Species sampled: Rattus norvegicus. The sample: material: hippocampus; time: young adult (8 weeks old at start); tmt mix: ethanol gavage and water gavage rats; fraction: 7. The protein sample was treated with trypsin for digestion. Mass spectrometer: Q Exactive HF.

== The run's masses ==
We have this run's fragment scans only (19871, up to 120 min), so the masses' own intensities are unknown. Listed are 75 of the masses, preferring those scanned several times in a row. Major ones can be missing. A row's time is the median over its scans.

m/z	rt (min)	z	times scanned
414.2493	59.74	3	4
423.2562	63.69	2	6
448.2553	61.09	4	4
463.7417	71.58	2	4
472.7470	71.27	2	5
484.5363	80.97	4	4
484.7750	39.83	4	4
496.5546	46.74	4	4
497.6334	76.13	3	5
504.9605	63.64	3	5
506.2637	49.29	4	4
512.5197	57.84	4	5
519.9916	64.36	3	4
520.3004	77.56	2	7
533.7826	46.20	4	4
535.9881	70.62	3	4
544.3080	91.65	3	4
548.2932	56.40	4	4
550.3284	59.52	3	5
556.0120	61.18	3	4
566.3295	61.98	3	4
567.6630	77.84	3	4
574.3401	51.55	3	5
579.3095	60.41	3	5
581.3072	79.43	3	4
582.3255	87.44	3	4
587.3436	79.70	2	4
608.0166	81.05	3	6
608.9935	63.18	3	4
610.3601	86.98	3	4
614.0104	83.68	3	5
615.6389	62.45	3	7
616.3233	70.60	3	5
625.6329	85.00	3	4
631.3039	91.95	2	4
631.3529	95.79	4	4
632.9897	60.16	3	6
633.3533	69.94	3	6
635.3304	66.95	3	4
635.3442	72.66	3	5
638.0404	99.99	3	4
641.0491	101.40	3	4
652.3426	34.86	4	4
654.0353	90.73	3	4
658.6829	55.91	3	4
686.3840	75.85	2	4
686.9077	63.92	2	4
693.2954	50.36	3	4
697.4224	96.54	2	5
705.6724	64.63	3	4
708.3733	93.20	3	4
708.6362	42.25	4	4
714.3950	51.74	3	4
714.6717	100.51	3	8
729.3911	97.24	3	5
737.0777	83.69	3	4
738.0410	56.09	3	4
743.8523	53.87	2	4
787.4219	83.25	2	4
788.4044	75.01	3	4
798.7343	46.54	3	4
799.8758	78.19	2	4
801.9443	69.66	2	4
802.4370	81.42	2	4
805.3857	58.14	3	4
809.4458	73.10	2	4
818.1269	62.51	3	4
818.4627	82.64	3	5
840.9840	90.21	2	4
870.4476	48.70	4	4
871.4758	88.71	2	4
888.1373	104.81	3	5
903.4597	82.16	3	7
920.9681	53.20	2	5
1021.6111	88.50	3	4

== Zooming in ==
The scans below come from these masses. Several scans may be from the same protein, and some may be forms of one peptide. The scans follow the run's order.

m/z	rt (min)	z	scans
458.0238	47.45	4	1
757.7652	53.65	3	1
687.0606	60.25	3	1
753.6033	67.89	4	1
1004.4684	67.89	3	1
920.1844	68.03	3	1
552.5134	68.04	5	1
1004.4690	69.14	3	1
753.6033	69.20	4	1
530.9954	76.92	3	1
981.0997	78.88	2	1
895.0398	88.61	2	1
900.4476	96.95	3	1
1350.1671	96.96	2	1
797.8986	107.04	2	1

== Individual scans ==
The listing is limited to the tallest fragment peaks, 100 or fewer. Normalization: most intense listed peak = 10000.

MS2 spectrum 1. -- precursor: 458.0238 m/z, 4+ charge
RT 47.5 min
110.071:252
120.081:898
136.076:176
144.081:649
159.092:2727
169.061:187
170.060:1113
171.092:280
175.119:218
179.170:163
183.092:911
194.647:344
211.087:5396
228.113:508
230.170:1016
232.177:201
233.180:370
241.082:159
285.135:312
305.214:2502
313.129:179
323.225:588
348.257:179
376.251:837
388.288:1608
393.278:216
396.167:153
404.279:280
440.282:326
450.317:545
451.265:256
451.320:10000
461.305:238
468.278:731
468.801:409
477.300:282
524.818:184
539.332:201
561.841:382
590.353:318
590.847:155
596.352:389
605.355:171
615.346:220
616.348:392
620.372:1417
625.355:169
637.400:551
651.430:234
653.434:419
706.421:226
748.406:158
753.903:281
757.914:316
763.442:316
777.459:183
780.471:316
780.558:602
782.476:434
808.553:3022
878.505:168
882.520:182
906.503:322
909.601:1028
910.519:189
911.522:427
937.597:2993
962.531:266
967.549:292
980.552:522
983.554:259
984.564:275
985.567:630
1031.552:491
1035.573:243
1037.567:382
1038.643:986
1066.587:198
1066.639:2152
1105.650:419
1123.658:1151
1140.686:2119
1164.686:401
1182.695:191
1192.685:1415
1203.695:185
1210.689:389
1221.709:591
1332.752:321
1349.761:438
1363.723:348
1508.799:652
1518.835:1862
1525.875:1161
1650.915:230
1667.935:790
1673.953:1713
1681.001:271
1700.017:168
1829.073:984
Match: [TMTpro]-AK[TMTpro]EEGS[Dehydrated]WK[TMTpro] (highly likely, 85%); none of these (less likely, 15%)
Marked peaks:
159.092  W immonium
305.214  cleaved tag
313.129  GS[Dehydrated]W internal
348.257  a(1)
376.251  b(1)
451.320  y(1)
524.818  b(4)-H2O(2+)
620.372  y(2)-NH3
637.400  y(2)
706.421  y(3)
763.442  y(4)
780.558  a(2)
808.553  b(2)
909.601  a(3)
937.597  b(3)
1038.643  a(4)
1066.639  b(4)
1105.650  b(5)-H2O
1123.658  b(5)
1164.686  a(6)
1192.685  b(6)
1829.073  prec

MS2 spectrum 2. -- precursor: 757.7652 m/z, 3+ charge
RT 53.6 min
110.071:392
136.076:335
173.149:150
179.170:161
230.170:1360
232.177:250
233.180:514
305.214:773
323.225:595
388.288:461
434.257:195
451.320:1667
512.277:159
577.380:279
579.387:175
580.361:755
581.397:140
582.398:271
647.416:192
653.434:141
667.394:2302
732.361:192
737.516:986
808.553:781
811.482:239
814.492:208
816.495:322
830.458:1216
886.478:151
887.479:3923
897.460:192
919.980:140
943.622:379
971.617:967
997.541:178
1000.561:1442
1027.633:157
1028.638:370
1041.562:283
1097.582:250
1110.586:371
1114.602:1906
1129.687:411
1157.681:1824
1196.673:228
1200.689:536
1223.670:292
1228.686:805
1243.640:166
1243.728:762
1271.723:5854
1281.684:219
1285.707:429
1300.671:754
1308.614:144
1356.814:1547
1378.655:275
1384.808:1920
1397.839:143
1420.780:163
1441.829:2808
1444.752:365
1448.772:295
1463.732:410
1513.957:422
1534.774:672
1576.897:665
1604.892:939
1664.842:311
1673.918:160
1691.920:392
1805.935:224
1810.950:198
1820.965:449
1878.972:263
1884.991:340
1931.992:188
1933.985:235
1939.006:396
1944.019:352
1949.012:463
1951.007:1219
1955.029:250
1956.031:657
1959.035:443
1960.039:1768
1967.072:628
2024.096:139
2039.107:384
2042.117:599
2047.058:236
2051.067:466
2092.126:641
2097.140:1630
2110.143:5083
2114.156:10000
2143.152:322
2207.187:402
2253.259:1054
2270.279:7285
Match: [TMTpro]-K[TMTpro]AYGENIGYSEK[TMTpro] (almost certain, 99%)
Marked peaks:
136.076  Y immonium
305.214  cleaved tag
451.320  y(1)
580.361  y(2)
667.394  y(3)
737.516  b(1)
808.553  b(2)
830.458  y(4)
887.479  y(5)
943.622  a(3)
971.617  b(3)
1000.561  y(6)
1028.638  b(4)
1097.582  y(7)-NH3
1114.602  y(7)
1129.687  a(5)
1157.681  b(5)
1243.640  y(8)
1243.728  a(6)
1271.723  b(6)
1300.671  y(9)
1356.814  a(7)
1384.808  b(7)
1441.829  b(8)
1463.732  y(10)
1534.774  y(11)
1576.897  a(9)
1604.892  b(9)
1673.918  b(10)-H2O
1691.920  b(10)
1820.965  b(11)

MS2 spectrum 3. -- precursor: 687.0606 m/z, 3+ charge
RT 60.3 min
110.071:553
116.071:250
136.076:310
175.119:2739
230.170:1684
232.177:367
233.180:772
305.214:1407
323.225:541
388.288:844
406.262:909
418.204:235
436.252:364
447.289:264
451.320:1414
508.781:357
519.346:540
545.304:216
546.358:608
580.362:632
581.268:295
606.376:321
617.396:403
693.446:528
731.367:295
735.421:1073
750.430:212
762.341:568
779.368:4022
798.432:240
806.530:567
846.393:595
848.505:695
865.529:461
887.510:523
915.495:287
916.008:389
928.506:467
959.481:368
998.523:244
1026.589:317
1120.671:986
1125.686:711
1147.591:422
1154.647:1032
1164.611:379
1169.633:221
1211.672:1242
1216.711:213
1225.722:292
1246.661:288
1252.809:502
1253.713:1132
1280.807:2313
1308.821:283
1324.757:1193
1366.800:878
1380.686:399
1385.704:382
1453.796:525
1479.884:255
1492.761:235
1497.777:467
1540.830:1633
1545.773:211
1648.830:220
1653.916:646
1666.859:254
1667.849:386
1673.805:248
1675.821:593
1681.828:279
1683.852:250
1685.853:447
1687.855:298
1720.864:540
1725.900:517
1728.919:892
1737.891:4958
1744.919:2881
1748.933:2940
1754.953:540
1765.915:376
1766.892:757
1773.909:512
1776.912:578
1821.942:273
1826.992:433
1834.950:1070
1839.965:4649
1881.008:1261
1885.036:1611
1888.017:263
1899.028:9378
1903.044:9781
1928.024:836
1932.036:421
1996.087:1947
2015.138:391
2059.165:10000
Match: [TMTpro]-TISELK[TMTpro]PTYQDR (almost certain, 99%)
Marked peaks:
136.076  Y immonium
175.119  y(1)
305.214  cleaved tag
406.262  b(1)
418.204  y(3)
519.346  b(2)
581.268  y(4)
606.376  b(3)
735.421  b(4)
762.341  y(6)-NH3
779.368  y(6)
848.505  b(5)
1211.672  y(7)
1252.809  a(6)
1280.807  b(6)
1324.757  y(8)
1453.796  y(9)
1540.830  y(10)
1653.916  y(11)
2059.165  prec

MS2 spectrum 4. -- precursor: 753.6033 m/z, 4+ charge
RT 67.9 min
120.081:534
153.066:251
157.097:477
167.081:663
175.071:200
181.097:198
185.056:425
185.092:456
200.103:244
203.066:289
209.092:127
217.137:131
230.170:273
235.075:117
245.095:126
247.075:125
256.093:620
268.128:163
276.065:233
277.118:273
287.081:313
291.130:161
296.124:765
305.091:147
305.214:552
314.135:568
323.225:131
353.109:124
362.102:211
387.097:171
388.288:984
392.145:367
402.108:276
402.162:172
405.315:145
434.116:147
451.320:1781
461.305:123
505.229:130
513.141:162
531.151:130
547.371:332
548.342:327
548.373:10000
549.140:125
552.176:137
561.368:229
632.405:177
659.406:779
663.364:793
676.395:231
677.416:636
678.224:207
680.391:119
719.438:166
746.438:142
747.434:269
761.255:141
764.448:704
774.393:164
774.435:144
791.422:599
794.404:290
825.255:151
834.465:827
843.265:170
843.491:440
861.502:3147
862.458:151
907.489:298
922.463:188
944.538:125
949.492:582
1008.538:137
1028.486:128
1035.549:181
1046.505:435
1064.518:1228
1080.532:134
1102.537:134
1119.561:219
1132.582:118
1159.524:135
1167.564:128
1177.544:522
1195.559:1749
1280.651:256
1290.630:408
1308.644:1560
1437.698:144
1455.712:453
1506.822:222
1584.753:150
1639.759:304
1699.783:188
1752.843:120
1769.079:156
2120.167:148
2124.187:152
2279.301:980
Match: DSAQK[TMTpro]DDMIFEDC[Carbamidomethyl]GSM[Oxidation]PSEPK[TMTpro] (almost certain, 99%)
Marked peaks:
120.081  F immonium
157.097  PS-CO internal
167.081  PS-H2O internal
175.071  a(2)
185.056  b(2)-H2O
185.092  PS internal
200.103  AQ internal
203.066  b(2)
235.075  SM[Oxidation] internal
245.095  M[Oxidation]P internal
247.075  DM internal
256.093  b(3)-H2O
276.065  DC[Carbamidomethyl] internal
277.118  FE internal
287.081  C[Carbamidomethyl]GS-H2O internal
296.124  PSE-H2O internal
305.091  C[Carbamidomethyl]GS internal
305.214  cleaved tag
314.135  PSE internal
362.102  DDM internal
392.145  FED internal
402.162  b(4)
451.320  y(1)
505.229  IFED internal
548.373  y(2)
552.176  FEDC[Carbamidomethyl] internal
561.368  QK[TMTpro] internal
632.405  AQK[TMTpro] internal
659.406  y(3)-H2O
663.364  K[TMTpro]DD internal
676.395  QK[TMTpro]D internal
677.416  y(3)
719.438  SAQK[TMTpro] internal
746.438  y(4)-H2O
747.434  AQK[TMTpro]D internal
764.448  y(4)
791.422  QK[TMTpro]DD internal
794.404  K[TMTpro]DDM internal
834.465  b(5)
843.491  y(5)-H2O
861.502  y(5)
944.538  y(6)-CH4SO
949.492  b(6)
1008.538  y(6)
1046.505  b(7)-H2O
1064.518  b(7)
1167.564  a(8)
1177.544  b(8)-H2O
1195.559  b(8)
1280.651  a(9)
1290.630  b(9)-H2O
1308.644  b(9)
1437.698  b(10)-H2O
1455.712  b(10)
1584.753  b(11)
1639.759  y(12)-CH4SO
1699.783  b(12)
1752.843  y(13)-CH4SO

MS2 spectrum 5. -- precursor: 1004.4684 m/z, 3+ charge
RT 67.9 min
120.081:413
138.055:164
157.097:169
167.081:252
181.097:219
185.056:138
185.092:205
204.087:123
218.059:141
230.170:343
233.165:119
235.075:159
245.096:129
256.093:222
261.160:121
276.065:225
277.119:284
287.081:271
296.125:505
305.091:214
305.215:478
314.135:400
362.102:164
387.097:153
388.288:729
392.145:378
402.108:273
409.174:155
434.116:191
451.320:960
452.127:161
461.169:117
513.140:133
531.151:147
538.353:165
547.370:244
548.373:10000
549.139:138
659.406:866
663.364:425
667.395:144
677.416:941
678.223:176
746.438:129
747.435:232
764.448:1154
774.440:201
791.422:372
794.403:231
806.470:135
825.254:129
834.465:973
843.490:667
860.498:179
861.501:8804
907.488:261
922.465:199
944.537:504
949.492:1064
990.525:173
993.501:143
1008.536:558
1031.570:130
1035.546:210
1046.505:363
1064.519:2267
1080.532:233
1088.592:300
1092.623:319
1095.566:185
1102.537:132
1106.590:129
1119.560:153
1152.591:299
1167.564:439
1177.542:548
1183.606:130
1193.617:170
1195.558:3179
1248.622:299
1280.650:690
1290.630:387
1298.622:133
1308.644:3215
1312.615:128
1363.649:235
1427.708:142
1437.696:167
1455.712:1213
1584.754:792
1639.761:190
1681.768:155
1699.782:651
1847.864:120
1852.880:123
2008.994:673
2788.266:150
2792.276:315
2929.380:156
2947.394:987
Same neutral mass as scan 4, in a different charge state and at about the same time. Shared peaks include that scan's b(11), b(12), y(1), y(2), y(3), y(4), y(5) and y(6).
Match: DSAQK[TMTpro]DDMIFEDC[Carbamidomethyl]GSM[Oxidation]PSEPK[TMTpro] (almost certain, 99%)
Marked peaks:
120.081  F immonium
157.097  PS-CO internal
167.081  PS-H2O internal
185.056  b(2)-H2O
185.092  PS internal
218.059  C[Carbamidomethyl]G internal
233.165  IF-CO internal
235.075  SM[Oxidation] internal
245.096  M[Oxidation]P internal
256.093  b(3)-H2O
261.160  IF internal
276.065  DC[Carbamidomethyl] internal
277.119  FE internal
287.081  C[Carbamidomethyl]GS-H2O internal
296.125  PSE-H2O internal
305.091  C[Carbamidomethyl]GS internal
305.215  cleaved tag
314.135  PSE internal
362.102  DDM internal
392.145  FED internal
451.320  y(1)
452.127  C[Carbamidomethyl]GSM[Oxidation] internal
461.169  M[Oxidation]PSE internal
548.373  y(2)
659.406  y(3)-H2O
663.364  K[TMTpro]DD internal
677.416  y(3)
746.438  y(4)-H2O
747.435  AQK[TMTpro]D internal
764.448  y(4)
791.422  QK[TMTpro]DD internal
794.403  K[TMTpro]DDM internal
806.470  a(5)
834.465  b(5)
843.490  y(5)-H2O
861.501  y(5)
944.537  y(6)-CH4SO
949.492  b(6)
990.525  y(6)-H2O
1008.536  y(6)
1031.570  y(7)-CH4SO
1046.505  b(7)-H2O
1064.519  b(7)
1088.592  y(8)-CH4SO
1095.566  y(7)
1152.591  y(8)
1167.564  a(8)
1177.542  b(8)-H2O
1195.558  b(8)
1248.622  y(9)-CH4SO
1280.650  a(9)
1290.630  b(9)-H2O
1308.644  b(9)
1312.615  y(9)
1363.649  y(10)-CH4SO
1427.708  a(10)
1437.696  b(10)-H2O
1455.712  b(10)
1584.754  b(11)
1639.761  y(12)-CH4SO
1681.768  b(12)-H2O
1699.782  b(12)

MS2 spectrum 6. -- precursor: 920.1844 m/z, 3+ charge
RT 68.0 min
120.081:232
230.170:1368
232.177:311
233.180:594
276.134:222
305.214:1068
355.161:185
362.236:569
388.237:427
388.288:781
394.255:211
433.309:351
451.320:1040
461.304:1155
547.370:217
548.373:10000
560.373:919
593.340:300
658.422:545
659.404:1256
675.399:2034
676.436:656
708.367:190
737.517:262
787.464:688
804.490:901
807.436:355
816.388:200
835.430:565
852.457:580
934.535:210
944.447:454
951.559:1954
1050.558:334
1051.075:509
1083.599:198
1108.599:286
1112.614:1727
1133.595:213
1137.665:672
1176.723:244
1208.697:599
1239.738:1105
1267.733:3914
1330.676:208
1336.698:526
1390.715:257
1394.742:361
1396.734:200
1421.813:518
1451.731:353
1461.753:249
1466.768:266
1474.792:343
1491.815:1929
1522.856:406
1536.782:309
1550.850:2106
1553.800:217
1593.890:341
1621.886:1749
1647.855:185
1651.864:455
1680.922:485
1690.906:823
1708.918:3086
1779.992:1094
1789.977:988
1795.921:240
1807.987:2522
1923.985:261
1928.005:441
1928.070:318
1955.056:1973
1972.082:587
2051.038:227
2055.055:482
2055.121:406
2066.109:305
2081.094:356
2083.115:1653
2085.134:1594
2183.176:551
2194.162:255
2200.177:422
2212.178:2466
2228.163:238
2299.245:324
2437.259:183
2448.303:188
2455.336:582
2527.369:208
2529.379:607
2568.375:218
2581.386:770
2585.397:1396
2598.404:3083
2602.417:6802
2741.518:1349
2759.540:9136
Match: [TMTpro]-GVVDC[Carbamidomethyl]K[TMTpro]PGEASVFQQPK[TMTpro] (almost certain, 99%)
Marked peaks:
120.081  F immonium
276.134  FQ internal
305.214  cleaved tag
355.161  PGEA internal
362.236  b(1)
433.309  a(2)
451.320  y(1)
461.304  b(2)
548.373  y(2)
560.373  b(3)
593.340  C[Carbamidomethyl]K[TMTpro] internal
658.422  y(3)-H2O
659.404  y(3)-NH3
675.399  b(4)
676.436  y(3)
708.367  DC[Carbamidomethyl]K[TMTpro] internal
787.464  y(4)-NH3
804.490  y(4)
807.436  a(5)
835.430  b(5)
934.535  y(5)-NH3
951.559  y(5)
1137.665  y(7)
1208.697  y(8)
1239.738  a(6)
1267.733  b(6)
1421.813  b(8)
1474.792  y(11)-NH3
1491.815  y(11)
1522.856  a(9)
1550.850  b(9)
1593.890  a(10)
1621.886  b(10)
1680.922  a(11)
1690.906  b(11)-H2O
1708.918  b(11)
1779.992  a(12)
1789.977  b(12)-H2O
1807.987  b(12)
1955.056  b(13)
2055.121  a(14)
2083.115  b(14)
2194.162  b(15)-NH3

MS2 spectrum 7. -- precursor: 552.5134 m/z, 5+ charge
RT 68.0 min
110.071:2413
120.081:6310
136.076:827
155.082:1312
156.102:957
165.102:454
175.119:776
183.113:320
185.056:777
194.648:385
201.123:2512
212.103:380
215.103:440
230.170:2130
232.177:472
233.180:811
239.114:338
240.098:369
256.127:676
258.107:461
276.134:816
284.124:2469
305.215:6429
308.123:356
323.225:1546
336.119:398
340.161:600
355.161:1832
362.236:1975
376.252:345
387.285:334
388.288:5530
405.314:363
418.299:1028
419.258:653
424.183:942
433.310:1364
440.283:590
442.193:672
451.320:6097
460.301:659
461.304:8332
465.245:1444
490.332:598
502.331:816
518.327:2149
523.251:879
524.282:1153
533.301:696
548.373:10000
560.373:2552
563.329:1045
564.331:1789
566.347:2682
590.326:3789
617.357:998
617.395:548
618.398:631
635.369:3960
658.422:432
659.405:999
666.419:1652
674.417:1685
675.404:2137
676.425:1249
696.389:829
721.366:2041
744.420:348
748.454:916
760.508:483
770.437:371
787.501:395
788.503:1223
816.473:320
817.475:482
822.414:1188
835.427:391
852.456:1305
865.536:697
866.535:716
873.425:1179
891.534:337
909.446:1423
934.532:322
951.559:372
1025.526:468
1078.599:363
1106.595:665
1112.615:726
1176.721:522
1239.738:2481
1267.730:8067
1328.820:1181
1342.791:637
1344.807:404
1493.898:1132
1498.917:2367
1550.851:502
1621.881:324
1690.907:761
Same neutral mass as scan 6, in a different charge state and at about the same time. Shared peaks include scan 6's b(5), b(6), b(9), b(10), y(1), y(2), y(3) and y(5).
Match: [TMTpro]-GVVDC[Carbamidomethyl]K[TMTpro]PGEASVFQQPK[TMTpro] (almost certain, 99%)
Marked peaks:
120.081  F immonium
240.098  GEA-H2O internal
258.107  GEA internal
284.124  PGE internal
305.215  cleaved tag
355.161  PGEA internal
362.236  b(1)
433.310  a(2)
442.193  PGEAS internal
451.320  y(1)
461.304  b(2)
548.373  y(2)
560.373  b(3)
658.422  y(3)-H2O
659.405  y(3)-NH3
675.404  b(4)
676.425  y(3)
835.427  b(5)
934.532  y(5)-NH3
951.559  y(5)
1239.738  a(6)
1267.730  b(6)
1550.851  b(9)
1621.881  b(10)
1690.907  b(11)-H2O

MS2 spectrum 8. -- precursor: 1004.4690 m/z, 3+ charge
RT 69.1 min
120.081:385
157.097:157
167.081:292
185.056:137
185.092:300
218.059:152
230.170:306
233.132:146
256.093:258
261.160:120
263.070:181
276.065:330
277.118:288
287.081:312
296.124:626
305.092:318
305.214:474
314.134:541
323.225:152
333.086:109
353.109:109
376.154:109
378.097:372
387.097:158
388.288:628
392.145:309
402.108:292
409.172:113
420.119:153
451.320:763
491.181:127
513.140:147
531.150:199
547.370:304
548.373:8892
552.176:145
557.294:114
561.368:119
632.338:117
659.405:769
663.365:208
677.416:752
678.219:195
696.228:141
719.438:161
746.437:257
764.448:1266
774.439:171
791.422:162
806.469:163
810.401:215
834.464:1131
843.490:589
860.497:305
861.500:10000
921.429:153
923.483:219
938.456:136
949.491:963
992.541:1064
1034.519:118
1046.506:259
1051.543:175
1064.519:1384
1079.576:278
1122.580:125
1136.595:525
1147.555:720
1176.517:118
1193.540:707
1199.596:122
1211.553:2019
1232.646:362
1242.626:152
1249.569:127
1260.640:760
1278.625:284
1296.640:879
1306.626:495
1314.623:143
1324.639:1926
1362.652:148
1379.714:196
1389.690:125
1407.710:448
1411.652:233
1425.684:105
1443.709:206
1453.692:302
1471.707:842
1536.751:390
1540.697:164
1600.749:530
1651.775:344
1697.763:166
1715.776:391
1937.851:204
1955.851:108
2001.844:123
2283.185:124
The same neutral mass as scan 4, in a different charge state. A modification may sit on another residue here, which would move the fragments between the two sites. Shared peaks include that scan's b(5), b(6), b(7), y(1), y(2), y(3), y(4) and y(5).
Match: DSAQK[TMTpro]DDM[Oxidation]IFEDC[Carbamidomethyl]GSMPSEPK[TMTpro] (almost certain, 99%)
Marked peaks:
120.081  F immonium
157.097  PS-CO internal
167.081  PS-H2O internal
185.056  b(2)-H2O
185.092  PS internal
218.059  C[Carbamidomethyl]G internal
256.093  b(3)-H2O
261.160  IF internal
263.070  DM[Oxidation] internal
276.065  DC[Carbamidomethyl] internal
277.118  FE internal
287.081  C[Carbamidomethyl]GS-H2O internal
296.124  PSE-H2O internal
305.092  C[Carbamidomethyl]GS internal
305.214  cleaved tag
314.134  PSE internal
333.086  DC[Carbamidomethyl]G internal
376.154  DM[Oxidation]I internal
378.097  DDM[Oxidation] internal
392.145  FED internal
420.119  DC[Carbamidomethyl]GS internal
451.320  y(1)
491.181  DDM[Oxidation]I internal
548.373  y(2)
552.176  FEDC[Carbamidomethyl] internal
561.368  QK[TMTpro] internal
659.405  y(3)-H2O
663.365  K[TMTpro]DD internal
677.416  y(3)
719.438  SAQK[TMTpro] internal
746.437  y(4)-H2O
764.448  y(4)
791.422  QK[TMTpro]DD internal
806.469  a(5)
810.401  K[TMTpro]DDM[Oxidation] internal
834.464  b(5)
843.490  y(5)-H2O
861.500  y(5)
949.491  b(6)
992.541  y(6)
1046.506  b(7)-H2O
1064.519  b(7)
1079.576  y(7)
1136.595  y(8)
1147.555  b(8)-CH4SO
1193.540  b(8)-H2O
1211.553  b(8)
1260.640  b(9)-CH4SO
1278.625  y(9)-H2O
1296.640  a(9)
1306.626  b(9)-H2O
1324.639  b(9)
1407.710  b(10)-CH4SO
1411.652  y(10)
1443.709  a(10)
1453.692  b(10)-H2O
1471.707  b(10)
1536.751  b(11)-CH4SO
1540.697  y(11)
1600.749  b(11)
1651.775  b(12)-CH4SO
1697.763  b(12)-H2O
1715.776  b(12)
1955.851  b(15)-CH4SO
2001.844  b(15)-H2O

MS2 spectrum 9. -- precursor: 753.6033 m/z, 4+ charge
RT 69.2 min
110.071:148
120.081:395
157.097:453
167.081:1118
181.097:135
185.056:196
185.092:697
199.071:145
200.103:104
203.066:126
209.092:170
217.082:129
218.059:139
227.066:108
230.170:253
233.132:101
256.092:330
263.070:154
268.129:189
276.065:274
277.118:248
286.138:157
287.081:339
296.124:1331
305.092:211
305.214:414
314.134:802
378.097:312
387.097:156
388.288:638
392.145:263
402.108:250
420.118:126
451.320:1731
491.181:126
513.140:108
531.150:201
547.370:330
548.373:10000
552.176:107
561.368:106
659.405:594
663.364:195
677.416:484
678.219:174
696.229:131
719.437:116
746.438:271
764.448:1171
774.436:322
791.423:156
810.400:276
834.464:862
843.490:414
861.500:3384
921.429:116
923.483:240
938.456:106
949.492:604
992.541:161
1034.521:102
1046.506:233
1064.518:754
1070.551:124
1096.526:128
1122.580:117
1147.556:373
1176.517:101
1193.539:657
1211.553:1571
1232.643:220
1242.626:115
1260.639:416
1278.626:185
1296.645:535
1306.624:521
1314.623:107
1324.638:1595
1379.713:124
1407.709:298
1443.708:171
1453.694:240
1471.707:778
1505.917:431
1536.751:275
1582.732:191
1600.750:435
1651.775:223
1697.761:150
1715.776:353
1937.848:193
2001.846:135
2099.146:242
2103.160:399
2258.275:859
The same precursor as scan 4. A modification may sit on another residue here, which would move the fragments between the two sites. Shared peaks include that scan's b(5), b(6), b(7), y(1), y(2), y(3), y(4) and y(5).
Match: DSAQK[TMTpro]DDM[Oxidation]IFEDC[Carbamidomethyl]GSMPSEPK[TMTpro] (almost certain, 99%)
Marked peaks:
120.081  F immonium
157.097  PS-CO internal
167.081  PS-H2O internal
185.056  b(2)-H2O
185.092  PS internal
199.071  SE-H2O internal
200.103  AQ internal
203.066  b(2)
217.082  SE internal
218.059  C[Carbamidomethyl]G internal
256.092  b(3)-H2O
263.070  DM[Oxidation] internal
276.065  DC[Carbamidomethyl] internal
277.118  FE internal
287.081  C[Carbamidomethyl]GS-H2O internal
296.124  PSE-H2O internal
305.092  C[Carbamidomethyl]GS internal
305.214  cleaved tag
314.134  PSE internal
378.097  DDM[Oxidation] internal
392.145  FED internal
420.118  DC[Carbamidomethyl]GS internal
451.320  y(1)
491.181  DDM[Oxidation]I internal
548.373  y(2)
552.176  FEDC[Carbamidomethyl] internal
561.368  QK[TMTpro] internal
659.405  y(3)-H2O
663.364  K[TMTpro]DD internal
677.416  y(3)
719.437  SAQK[TMTpro] internal
746.438  y(4)-H2O
764.448  y(4)
791.423  QK[TMTpro]DD internal
810.400  K[TMTpro]DDM[Oxidation] internal
834.464  b(5)
843.490  y(5)-H2O
861.500  y(5)
949.492  b(6)
992.541  y(6)
1046.506  b(7)-H2O
1064.518  b(7)
1147.556  b(8)-CH4SO
1193.539  b(8)-H2O
1211.553  b(8)
1260.639  b(9)-CH4SO
1278.626  y(9)-H2O
1296.645  a(9)
1306.624  b(9)-H2O
1324.638  b(9)
1407.709  b(10)-CH4SO
1443.708  a(10)
1453.694  b(10)-H2O
1471.707  b(10)
1536.751  b(11)-CH4SO
1582.732  b(11)-H2O
1600.750  b(11)
1651.775  b(12)-CH4SO
1697.761  b(12)-H2O
1715.776  b(12)
2001.846  b(15)-H2O

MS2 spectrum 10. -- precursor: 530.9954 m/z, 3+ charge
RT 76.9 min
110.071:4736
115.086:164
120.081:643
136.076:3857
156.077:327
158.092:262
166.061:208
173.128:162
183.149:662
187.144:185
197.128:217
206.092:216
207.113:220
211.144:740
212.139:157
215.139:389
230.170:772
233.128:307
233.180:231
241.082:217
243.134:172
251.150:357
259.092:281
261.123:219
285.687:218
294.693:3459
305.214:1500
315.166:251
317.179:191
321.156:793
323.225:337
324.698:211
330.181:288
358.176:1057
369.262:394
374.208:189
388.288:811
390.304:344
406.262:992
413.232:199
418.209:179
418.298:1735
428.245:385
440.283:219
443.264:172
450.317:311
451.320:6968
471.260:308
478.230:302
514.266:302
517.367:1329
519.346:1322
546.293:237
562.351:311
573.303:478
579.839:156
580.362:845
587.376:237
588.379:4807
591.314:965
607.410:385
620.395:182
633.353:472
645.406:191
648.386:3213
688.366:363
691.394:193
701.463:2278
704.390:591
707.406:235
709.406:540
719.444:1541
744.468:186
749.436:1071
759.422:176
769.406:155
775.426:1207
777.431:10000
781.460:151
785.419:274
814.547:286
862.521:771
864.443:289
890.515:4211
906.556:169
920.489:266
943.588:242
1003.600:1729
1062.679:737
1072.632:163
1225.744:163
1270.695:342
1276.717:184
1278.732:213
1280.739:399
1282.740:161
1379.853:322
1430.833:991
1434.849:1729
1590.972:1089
Match: [TMTpro]-TLEEILHK[TMTpro] (almost certain, 99%)
Marked peaks:
110.071  H immonium
215.139  LE-CO internal
241.082  EE-H2O internal
243.134  LE internal
251.150  LH internal
259.092  EE internal
294.693  y(2)(2+)
305.214  cleaved tag
406.262  b(1)
451.320  y(1)
519.346  b(2)
588.379  y(2)
620.395  a(3)
648.386  b(3)
701.463  y(3)
749.436  a(4)
759.422  b(4)-H2O
777.431  b(4)
814.547  y(4)
862.521  a(5)
890.515  b(5)
943.588  y(5)
1003.600  b(6)
1072.632  y(6)
1590.972  prec

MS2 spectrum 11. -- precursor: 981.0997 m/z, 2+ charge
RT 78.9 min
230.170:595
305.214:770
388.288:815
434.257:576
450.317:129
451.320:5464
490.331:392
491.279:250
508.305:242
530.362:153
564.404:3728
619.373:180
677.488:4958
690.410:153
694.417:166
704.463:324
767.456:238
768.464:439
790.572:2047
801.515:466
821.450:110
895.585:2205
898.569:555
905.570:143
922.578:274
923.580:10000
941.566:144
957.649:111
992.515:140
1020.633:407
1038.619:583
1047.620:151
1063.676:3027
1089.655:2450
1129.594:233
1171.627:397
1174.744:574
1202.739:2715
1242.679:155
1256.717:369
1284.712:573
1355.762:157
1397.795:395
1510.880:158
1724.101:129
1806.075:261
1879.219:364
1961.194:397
Match: [TMTpro]-EGK[TMTpro]PC[Trioxidation]IIIK[TMTpro] (highly likely, 90%)
Marked peaks:
305.214  cleaved tag
434.257  b(1)
451.320  y(1)
490.331  GK[TMTpro] internal
491.279  b(2)
530.362  K[TMTpro]P internal
564.404  y(2)
677.488  y(3)
790.572  y(4)
895.585  a(3)
905.570  b(3)-H2O
923.580  b(3)
941.566  y(5)
1020.633  b(4)
1038.619  y(6)
1171.627  b(5)
1256.717  a(6)
1284.712  b(6)
1397.795  b(7)
1510.880  b(8)
1961.194  prec

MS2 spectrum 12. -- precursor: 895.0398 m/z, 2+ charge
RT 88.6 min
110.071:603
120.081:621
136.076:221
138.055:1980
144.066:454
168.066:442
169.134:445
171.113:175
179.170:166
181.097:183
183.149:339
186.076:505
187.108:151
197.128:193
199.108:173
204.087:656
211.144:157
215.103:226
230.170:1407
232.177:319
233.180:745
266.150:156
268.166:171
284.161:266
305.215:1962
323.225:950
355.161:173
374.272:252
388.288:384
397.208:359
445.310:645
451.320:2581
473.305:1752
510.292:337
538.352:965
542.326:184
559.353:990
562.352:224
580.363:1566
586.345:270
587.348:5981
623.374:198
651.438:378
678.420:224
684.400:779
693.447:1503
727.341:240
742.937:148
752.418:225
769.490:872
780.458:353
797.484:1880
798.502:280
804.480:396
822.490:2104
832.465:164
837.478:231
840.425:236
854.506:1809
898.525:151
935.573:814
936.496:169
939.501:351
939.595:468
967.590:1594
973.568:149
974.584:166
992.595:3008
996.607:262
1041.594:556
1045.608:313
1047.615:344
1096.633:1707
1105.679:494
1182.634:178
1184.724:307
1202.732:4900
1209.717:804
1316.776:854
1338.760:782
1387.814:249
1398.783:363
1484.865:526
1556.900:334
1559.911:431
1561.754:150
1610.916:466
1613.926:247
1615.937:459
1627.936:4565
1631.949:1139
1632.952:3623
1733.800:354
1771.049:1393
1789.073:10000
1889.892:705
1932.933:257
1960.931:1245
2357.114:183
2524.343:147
Match: [TMTpro]-PANPLGIEIEK[TMTpro] (almost certain, 99%)
Marked peaks:
171.113  LG internal
183.149  PL-CO internal
211.144  PL internal
268.166  PLG internal
305.215  cleaved tag
374.272  a(1)
445.310  a(2)
451.320  y(1)
473.305  b(2)
510.292  PLGIE internal
559.353  a(3)
562.352  y(2)-H2O
580.363  y(2)
587.348  b(3)
623.374  PLGIEI internal
684.400  b(4)
693.447  y(3)
769.490  a(5)
780.458  b(5)-NH3
797.484  b(5)
804.480  y(4)-H2O
822.490  y(4)
837.478  b(6)-NH3
854.506  b(6)
935.573  y(5)
939.595  a(7)
967.590  b(7)
974.584  y(6)-H2O
992.595  y(6)
1096.633  b(8)
1105.679  y(7)
1184.724  y(8)-H2O
1202.732  y(8)
1209.717  b(9)
1316.776  y(9)
1338.760  b(10)
1387.814  y(10)
1789.073  prec

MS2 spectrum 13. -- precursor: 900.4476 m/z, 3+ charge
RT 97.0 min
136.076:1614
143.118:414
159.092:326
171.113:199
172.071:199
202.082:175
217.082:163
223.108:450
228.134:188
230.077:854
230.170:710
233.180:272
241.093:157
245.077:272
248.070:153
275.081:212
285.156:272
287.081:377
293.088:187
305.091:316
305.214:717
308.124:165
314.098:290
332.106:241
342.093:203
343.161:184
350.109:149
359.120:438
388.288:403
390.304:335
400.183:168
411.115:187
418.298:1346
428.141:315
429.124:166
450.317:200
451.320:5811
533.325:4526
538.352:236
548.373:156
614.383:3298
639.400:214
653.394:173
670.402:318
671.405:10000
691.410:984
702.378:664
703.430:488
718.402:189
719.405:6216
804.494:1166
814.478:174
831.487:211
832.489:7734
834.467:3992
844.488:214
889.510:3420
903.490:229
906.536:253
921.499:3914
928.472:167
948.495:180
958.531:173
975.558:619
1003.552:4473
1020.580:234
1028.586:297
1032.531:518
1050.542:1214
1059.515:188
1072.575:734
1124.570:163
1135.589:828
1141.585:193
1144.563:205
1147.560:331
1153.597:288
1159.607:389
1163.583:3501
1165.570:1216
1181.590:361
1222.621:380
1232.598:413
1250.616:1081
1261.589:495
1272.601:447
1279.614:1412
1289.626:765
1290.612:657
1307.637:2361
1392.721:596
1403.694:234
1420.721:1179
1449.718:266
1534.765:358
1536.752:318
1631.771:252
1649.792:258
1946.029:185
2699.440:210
Match: [TMTpro]-LDWLGNC[Carbamidomethyl]SGLNDESYGYK[TMTpro] (almost certain, 99%)
Marked peaks:
136.076  Y immonium
143.118  LG-CO internal
159.092  W immonium
171.113  LG internal
172.071  GN internal
202.082  ND-CO internal
217.082  ES internal
228.134  LN internal
230.077  ND internal
245.077  DE internal
248.070  C[Carbamidomethyl]S internal
275.081  NC[Carbamidomethyl] internal
285.156  LGN internal
287.081  C[Carbamidomethyl]SG-H2O internal
305.091  C[Carbamidomethyl]SG internal
305.214  cleaved tag
308.124  SYG internal
314.098  DES-H2O internal
332.106  DES internal
343.161  LND internal
359.120  NDE internal
390.304  a(1)
400.183  GLND internal
418.298  b(1)
451.320  y(1)
533.325  b(2)
614.383  y(2)
653.394  y(3)-H2O
671.405  y(3)
691.410  a(3)
719.405  b(3)
804.494  a(4)
814.478  b(4)-H2O
832.489  b(4)
834.467  y(4)
889.510  b(5)
903.490  y(5)-H2O
921.499  y(5)
975.558  a(6)
1003.552  b(6)
1032.531  y(6)-H2O
1050.542  y(6)
1135.589  a(7)
1147.560  y(7)-H2O
1163.583  b(7)
1165.570  y(7)
1222.621  a(8)
1232.598  b(8)-H2O
1250.616  b(8)
1279.614  y(8)
1289.626  b(9)-H2O
1290.612  b(9)-NH3
1307.637  b(9)
1392.721  a(10)
1403.694  b(10)-NH3
1420.721  b(10)
1449.718  y(10)
1534.765  b(11)
1536.752  y(11)
1631.771  b(12)-H2O
1649.792  b(12)

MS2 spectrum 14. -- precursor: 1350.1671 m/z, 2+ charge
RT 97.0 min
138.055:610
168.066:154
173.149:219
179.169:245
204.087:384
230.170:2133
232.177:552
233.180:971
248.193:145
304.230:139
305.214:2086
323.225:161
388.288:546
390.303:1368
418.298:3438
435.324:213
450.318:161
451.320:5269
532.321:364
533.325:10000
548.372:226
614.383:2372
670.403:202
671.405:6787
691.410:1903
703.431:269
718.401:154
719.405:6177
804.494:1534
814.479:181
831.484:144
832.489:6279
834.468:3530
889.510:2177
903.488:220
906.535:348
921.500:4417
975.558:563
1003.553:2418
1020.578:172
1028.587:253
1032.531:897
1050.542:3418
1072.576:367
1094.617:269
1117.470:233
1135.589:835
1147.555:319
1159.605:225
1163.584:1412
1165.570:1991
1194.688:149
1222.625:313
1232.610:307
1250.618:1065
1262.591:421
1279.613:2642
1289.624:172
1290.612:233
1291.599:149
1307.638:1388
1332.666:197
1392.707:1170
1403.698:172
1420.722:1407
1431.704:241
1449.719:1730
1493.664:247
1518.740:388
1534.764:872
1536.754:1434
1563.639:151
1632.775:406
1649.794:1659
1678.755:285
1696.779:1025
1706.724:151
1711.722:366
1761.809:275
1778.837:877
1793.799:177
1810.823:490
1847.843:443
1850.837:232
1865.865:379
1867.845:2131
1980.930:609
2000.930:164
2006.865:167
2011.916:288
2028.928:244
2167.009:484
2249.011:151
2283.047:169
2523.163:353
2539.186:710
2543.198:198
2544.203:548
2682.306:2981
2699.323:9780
The same neutral mass as scan 13, in a different charge state and at about the same time. The peaks in common include that scan's y(3), y(4), y(5), y(6), y(7), y(8), y(10) and y(11).
Match: [TMTpro]-LDWLGNC[Carbamidomethyl]SGLNDESYGYK[TMTpro] (almost certain, 99%)
Marked peaks:
305.214  cleaved tag
390.303  a(1)
418.298  b(1)
451.320  y(1)
533.325  b(2)
614.383  y(2)
671.405  y(3)
691.410  a(3)
719.405  b(3)
804.494  a(4)
814.479  b(4)-H2O
832.489  b(4)
834.468  y(4)
889.510  b(5)
903.488  y(5)-H2O
921.500  y(5)
975.558  a(6)
1003.553  b(6)
1032.531  y(6)-H2O
1050.542  y(6)
1135.589  a(7)
1147.555  y(7)-H2O
1163.584  b(7)
1165.570  y(7)
1222.625  a(8)
1232.610  b(8)-H2O
1250.618  b(8)
1262.591  y(8)-NH3
1279.613  y(8)
1289.624  b(9)-H2O
1290.612  b(9)-NH3
1307.638  b(9)
1392.707  y(9)
1403.698  b(10)-NH3
1420.722  b(10)
1431.704  y(10)-H2O
1449.719  y(10)
1518.740  y(11)-H2O
1534.764  b(11)
1536.754  y(11)
1632.775  b(12)-NH3
1649.794  b(12)
1696.779  y(12)
1761.809  b(13)-NH3
1778.837  b(13)
1793.799  y(13)-NH3
1810.823  y(13)
1847.843  b(14)-H2O
1865.865  b(14)
1867.845  y(14)
1980.930  y(15)
2000.930  a(15)
2011.916  b(15)-NH3
2028.928  b(15)
2167.009  y(16)
2249.011  b(17)
2699.323  prec

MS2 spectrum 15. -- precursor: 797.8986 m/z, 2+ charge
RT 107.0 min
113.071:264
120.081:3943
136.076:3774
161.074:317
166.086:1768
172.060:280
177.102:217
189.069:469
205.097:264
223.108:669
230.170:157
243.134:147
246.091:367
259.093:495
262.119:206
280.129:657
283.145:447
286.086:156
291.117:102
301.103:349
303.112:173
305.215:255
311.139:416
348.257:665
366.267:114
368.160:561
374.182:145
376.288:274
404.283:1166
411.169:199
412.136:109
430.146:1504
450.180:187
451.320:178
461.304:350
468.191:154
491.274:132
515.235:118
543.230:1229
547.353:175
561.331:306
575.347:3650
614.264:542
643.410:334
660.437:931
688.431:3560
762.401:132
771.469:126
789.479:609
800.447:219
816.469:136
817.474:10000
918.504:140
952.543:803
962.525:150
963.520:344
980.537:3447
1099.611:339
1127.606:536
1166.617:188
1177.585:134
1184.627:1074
Match: [TMTpro]-VGNIEYFGMGGF (almost certain, 99%)
Marked peaks:
120.081  F immonium
136.076  Y immonium
161.074  GM-CO internal
166.086  y(1)
189.069  GM internal
205.097  y(2)-H2O
223.108  y(2)
243.134  IE internal
246.091  GMG internal
262.119  y(3)-H2O
280.129  y(3)
283.145  YF-CO internal
303.112  GMGG internal
305.215  cleaved tag
311.139  YF internal
368.160  YFG internal
376.288  a(1)
404.283  b(1)
411.169  y(4)
461.304  b(2)
468.191  y(5)
547.353  a(3)
575.347  b(3)
660.437  a(4)
688.431  b(4)
789.479  a(5)
800.447  b(5)-NH3
817.474  b(5)
952.543  a(6)
962.525  b(6)-H2O
980.537  b(6)
1099.611  a(7)
1127.606  b(7)
1166.617  b(8)-H2O
1184.627  b(8)

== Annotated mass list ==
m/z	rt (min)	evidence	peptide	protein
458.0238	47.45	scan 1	[TMTpro]-AK[TMTpro]EEGS[Dehydrated]WK[TMTpro]	Atp1b1
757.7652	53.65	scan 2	[TMTpro]-K[TMTpro]AYGENIGYSEK[TMTpro]	Atp1b1
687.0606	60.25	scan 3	[TMTpro]-TISELK[TMTpro]PTYQDR	Atp1b1
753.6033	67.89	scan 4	DSAQK[TMTpro]DDMIFEDC[Carbamidomethyl]GSM[Oxidation]PSEPK[TMTpro]	Atp1b1
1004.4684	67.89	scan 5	DSAQK[TMTpro]DDMIFEDC[Carbamidomethyl]GSM[Oxidation]PSEPK[TMTpro]	Atp1b1
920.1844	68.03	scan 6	[TMTpro]-GVVDC[Carbamidomethyl]K[TMTpro]PGEASVFQQPK[TMTpro]	Exoc2
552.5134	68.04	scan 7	[TMTpro]-GVVDC[Carbamidomethyl]K[TMTpro]PGEASVFQQPK[TMTpro]	Exoc2
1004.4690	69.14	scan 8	DSAQK[TMTpro]DDM[Oxidation]IFEDC[Carbamidomethyl]GSMPSEPK[TMTpro]	Atp1b1
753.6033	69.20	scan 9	DSAQK[TMTpro]DDM[Oxidation]IFEDC[Carbamidomethyl]GSMPSEPK[TMTpro]	Atp1b1
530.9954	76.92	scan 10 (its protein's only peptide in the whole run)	[TMTpro]-TLEEILHK[TMTpro]	Carmil3 (rests on one peptide)
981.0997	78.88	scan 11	[TMTpro]-EGK[TMTpro]PC[Trioxidation]IIIK[TMTpro]	Atp1b1
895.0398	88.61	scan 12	[TMTpro]-PANPLGIEIEK[TMTpro]	Exoc2
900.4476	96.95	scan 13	[TMTpro]-LDWLGNC[Carbamidomethyl]SGLNDESYGYK[TMTpro]	Atp1b1
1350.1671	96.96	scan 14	[TMTpro]-LDWLGNC[Carbamidomethyl]SGLNDESYGYK[TMTpro]	Atp1b1
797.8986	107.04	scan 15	[TMTpro]-VGNIEYFGMGGF	Atp1b1

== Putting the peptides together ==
- Scans 1, 2, 3, 4, 5, 8, 9, 11, 13, 14 and 15: 7 peptides of Sodium/potassium-transporting ATPase subunit beta-1 (Atp1b1, P07340). These scans cover residues 6-13, 60-71, 114-134, 153-179, 225-236 and 278-289 of its 304 residues.
- Scans 6, 7 and 12: 2 peptides of Exocyst complex component 2 (Exoc2, O54921). These scans cover residues 131-141 and 634-650 of its 924 residues.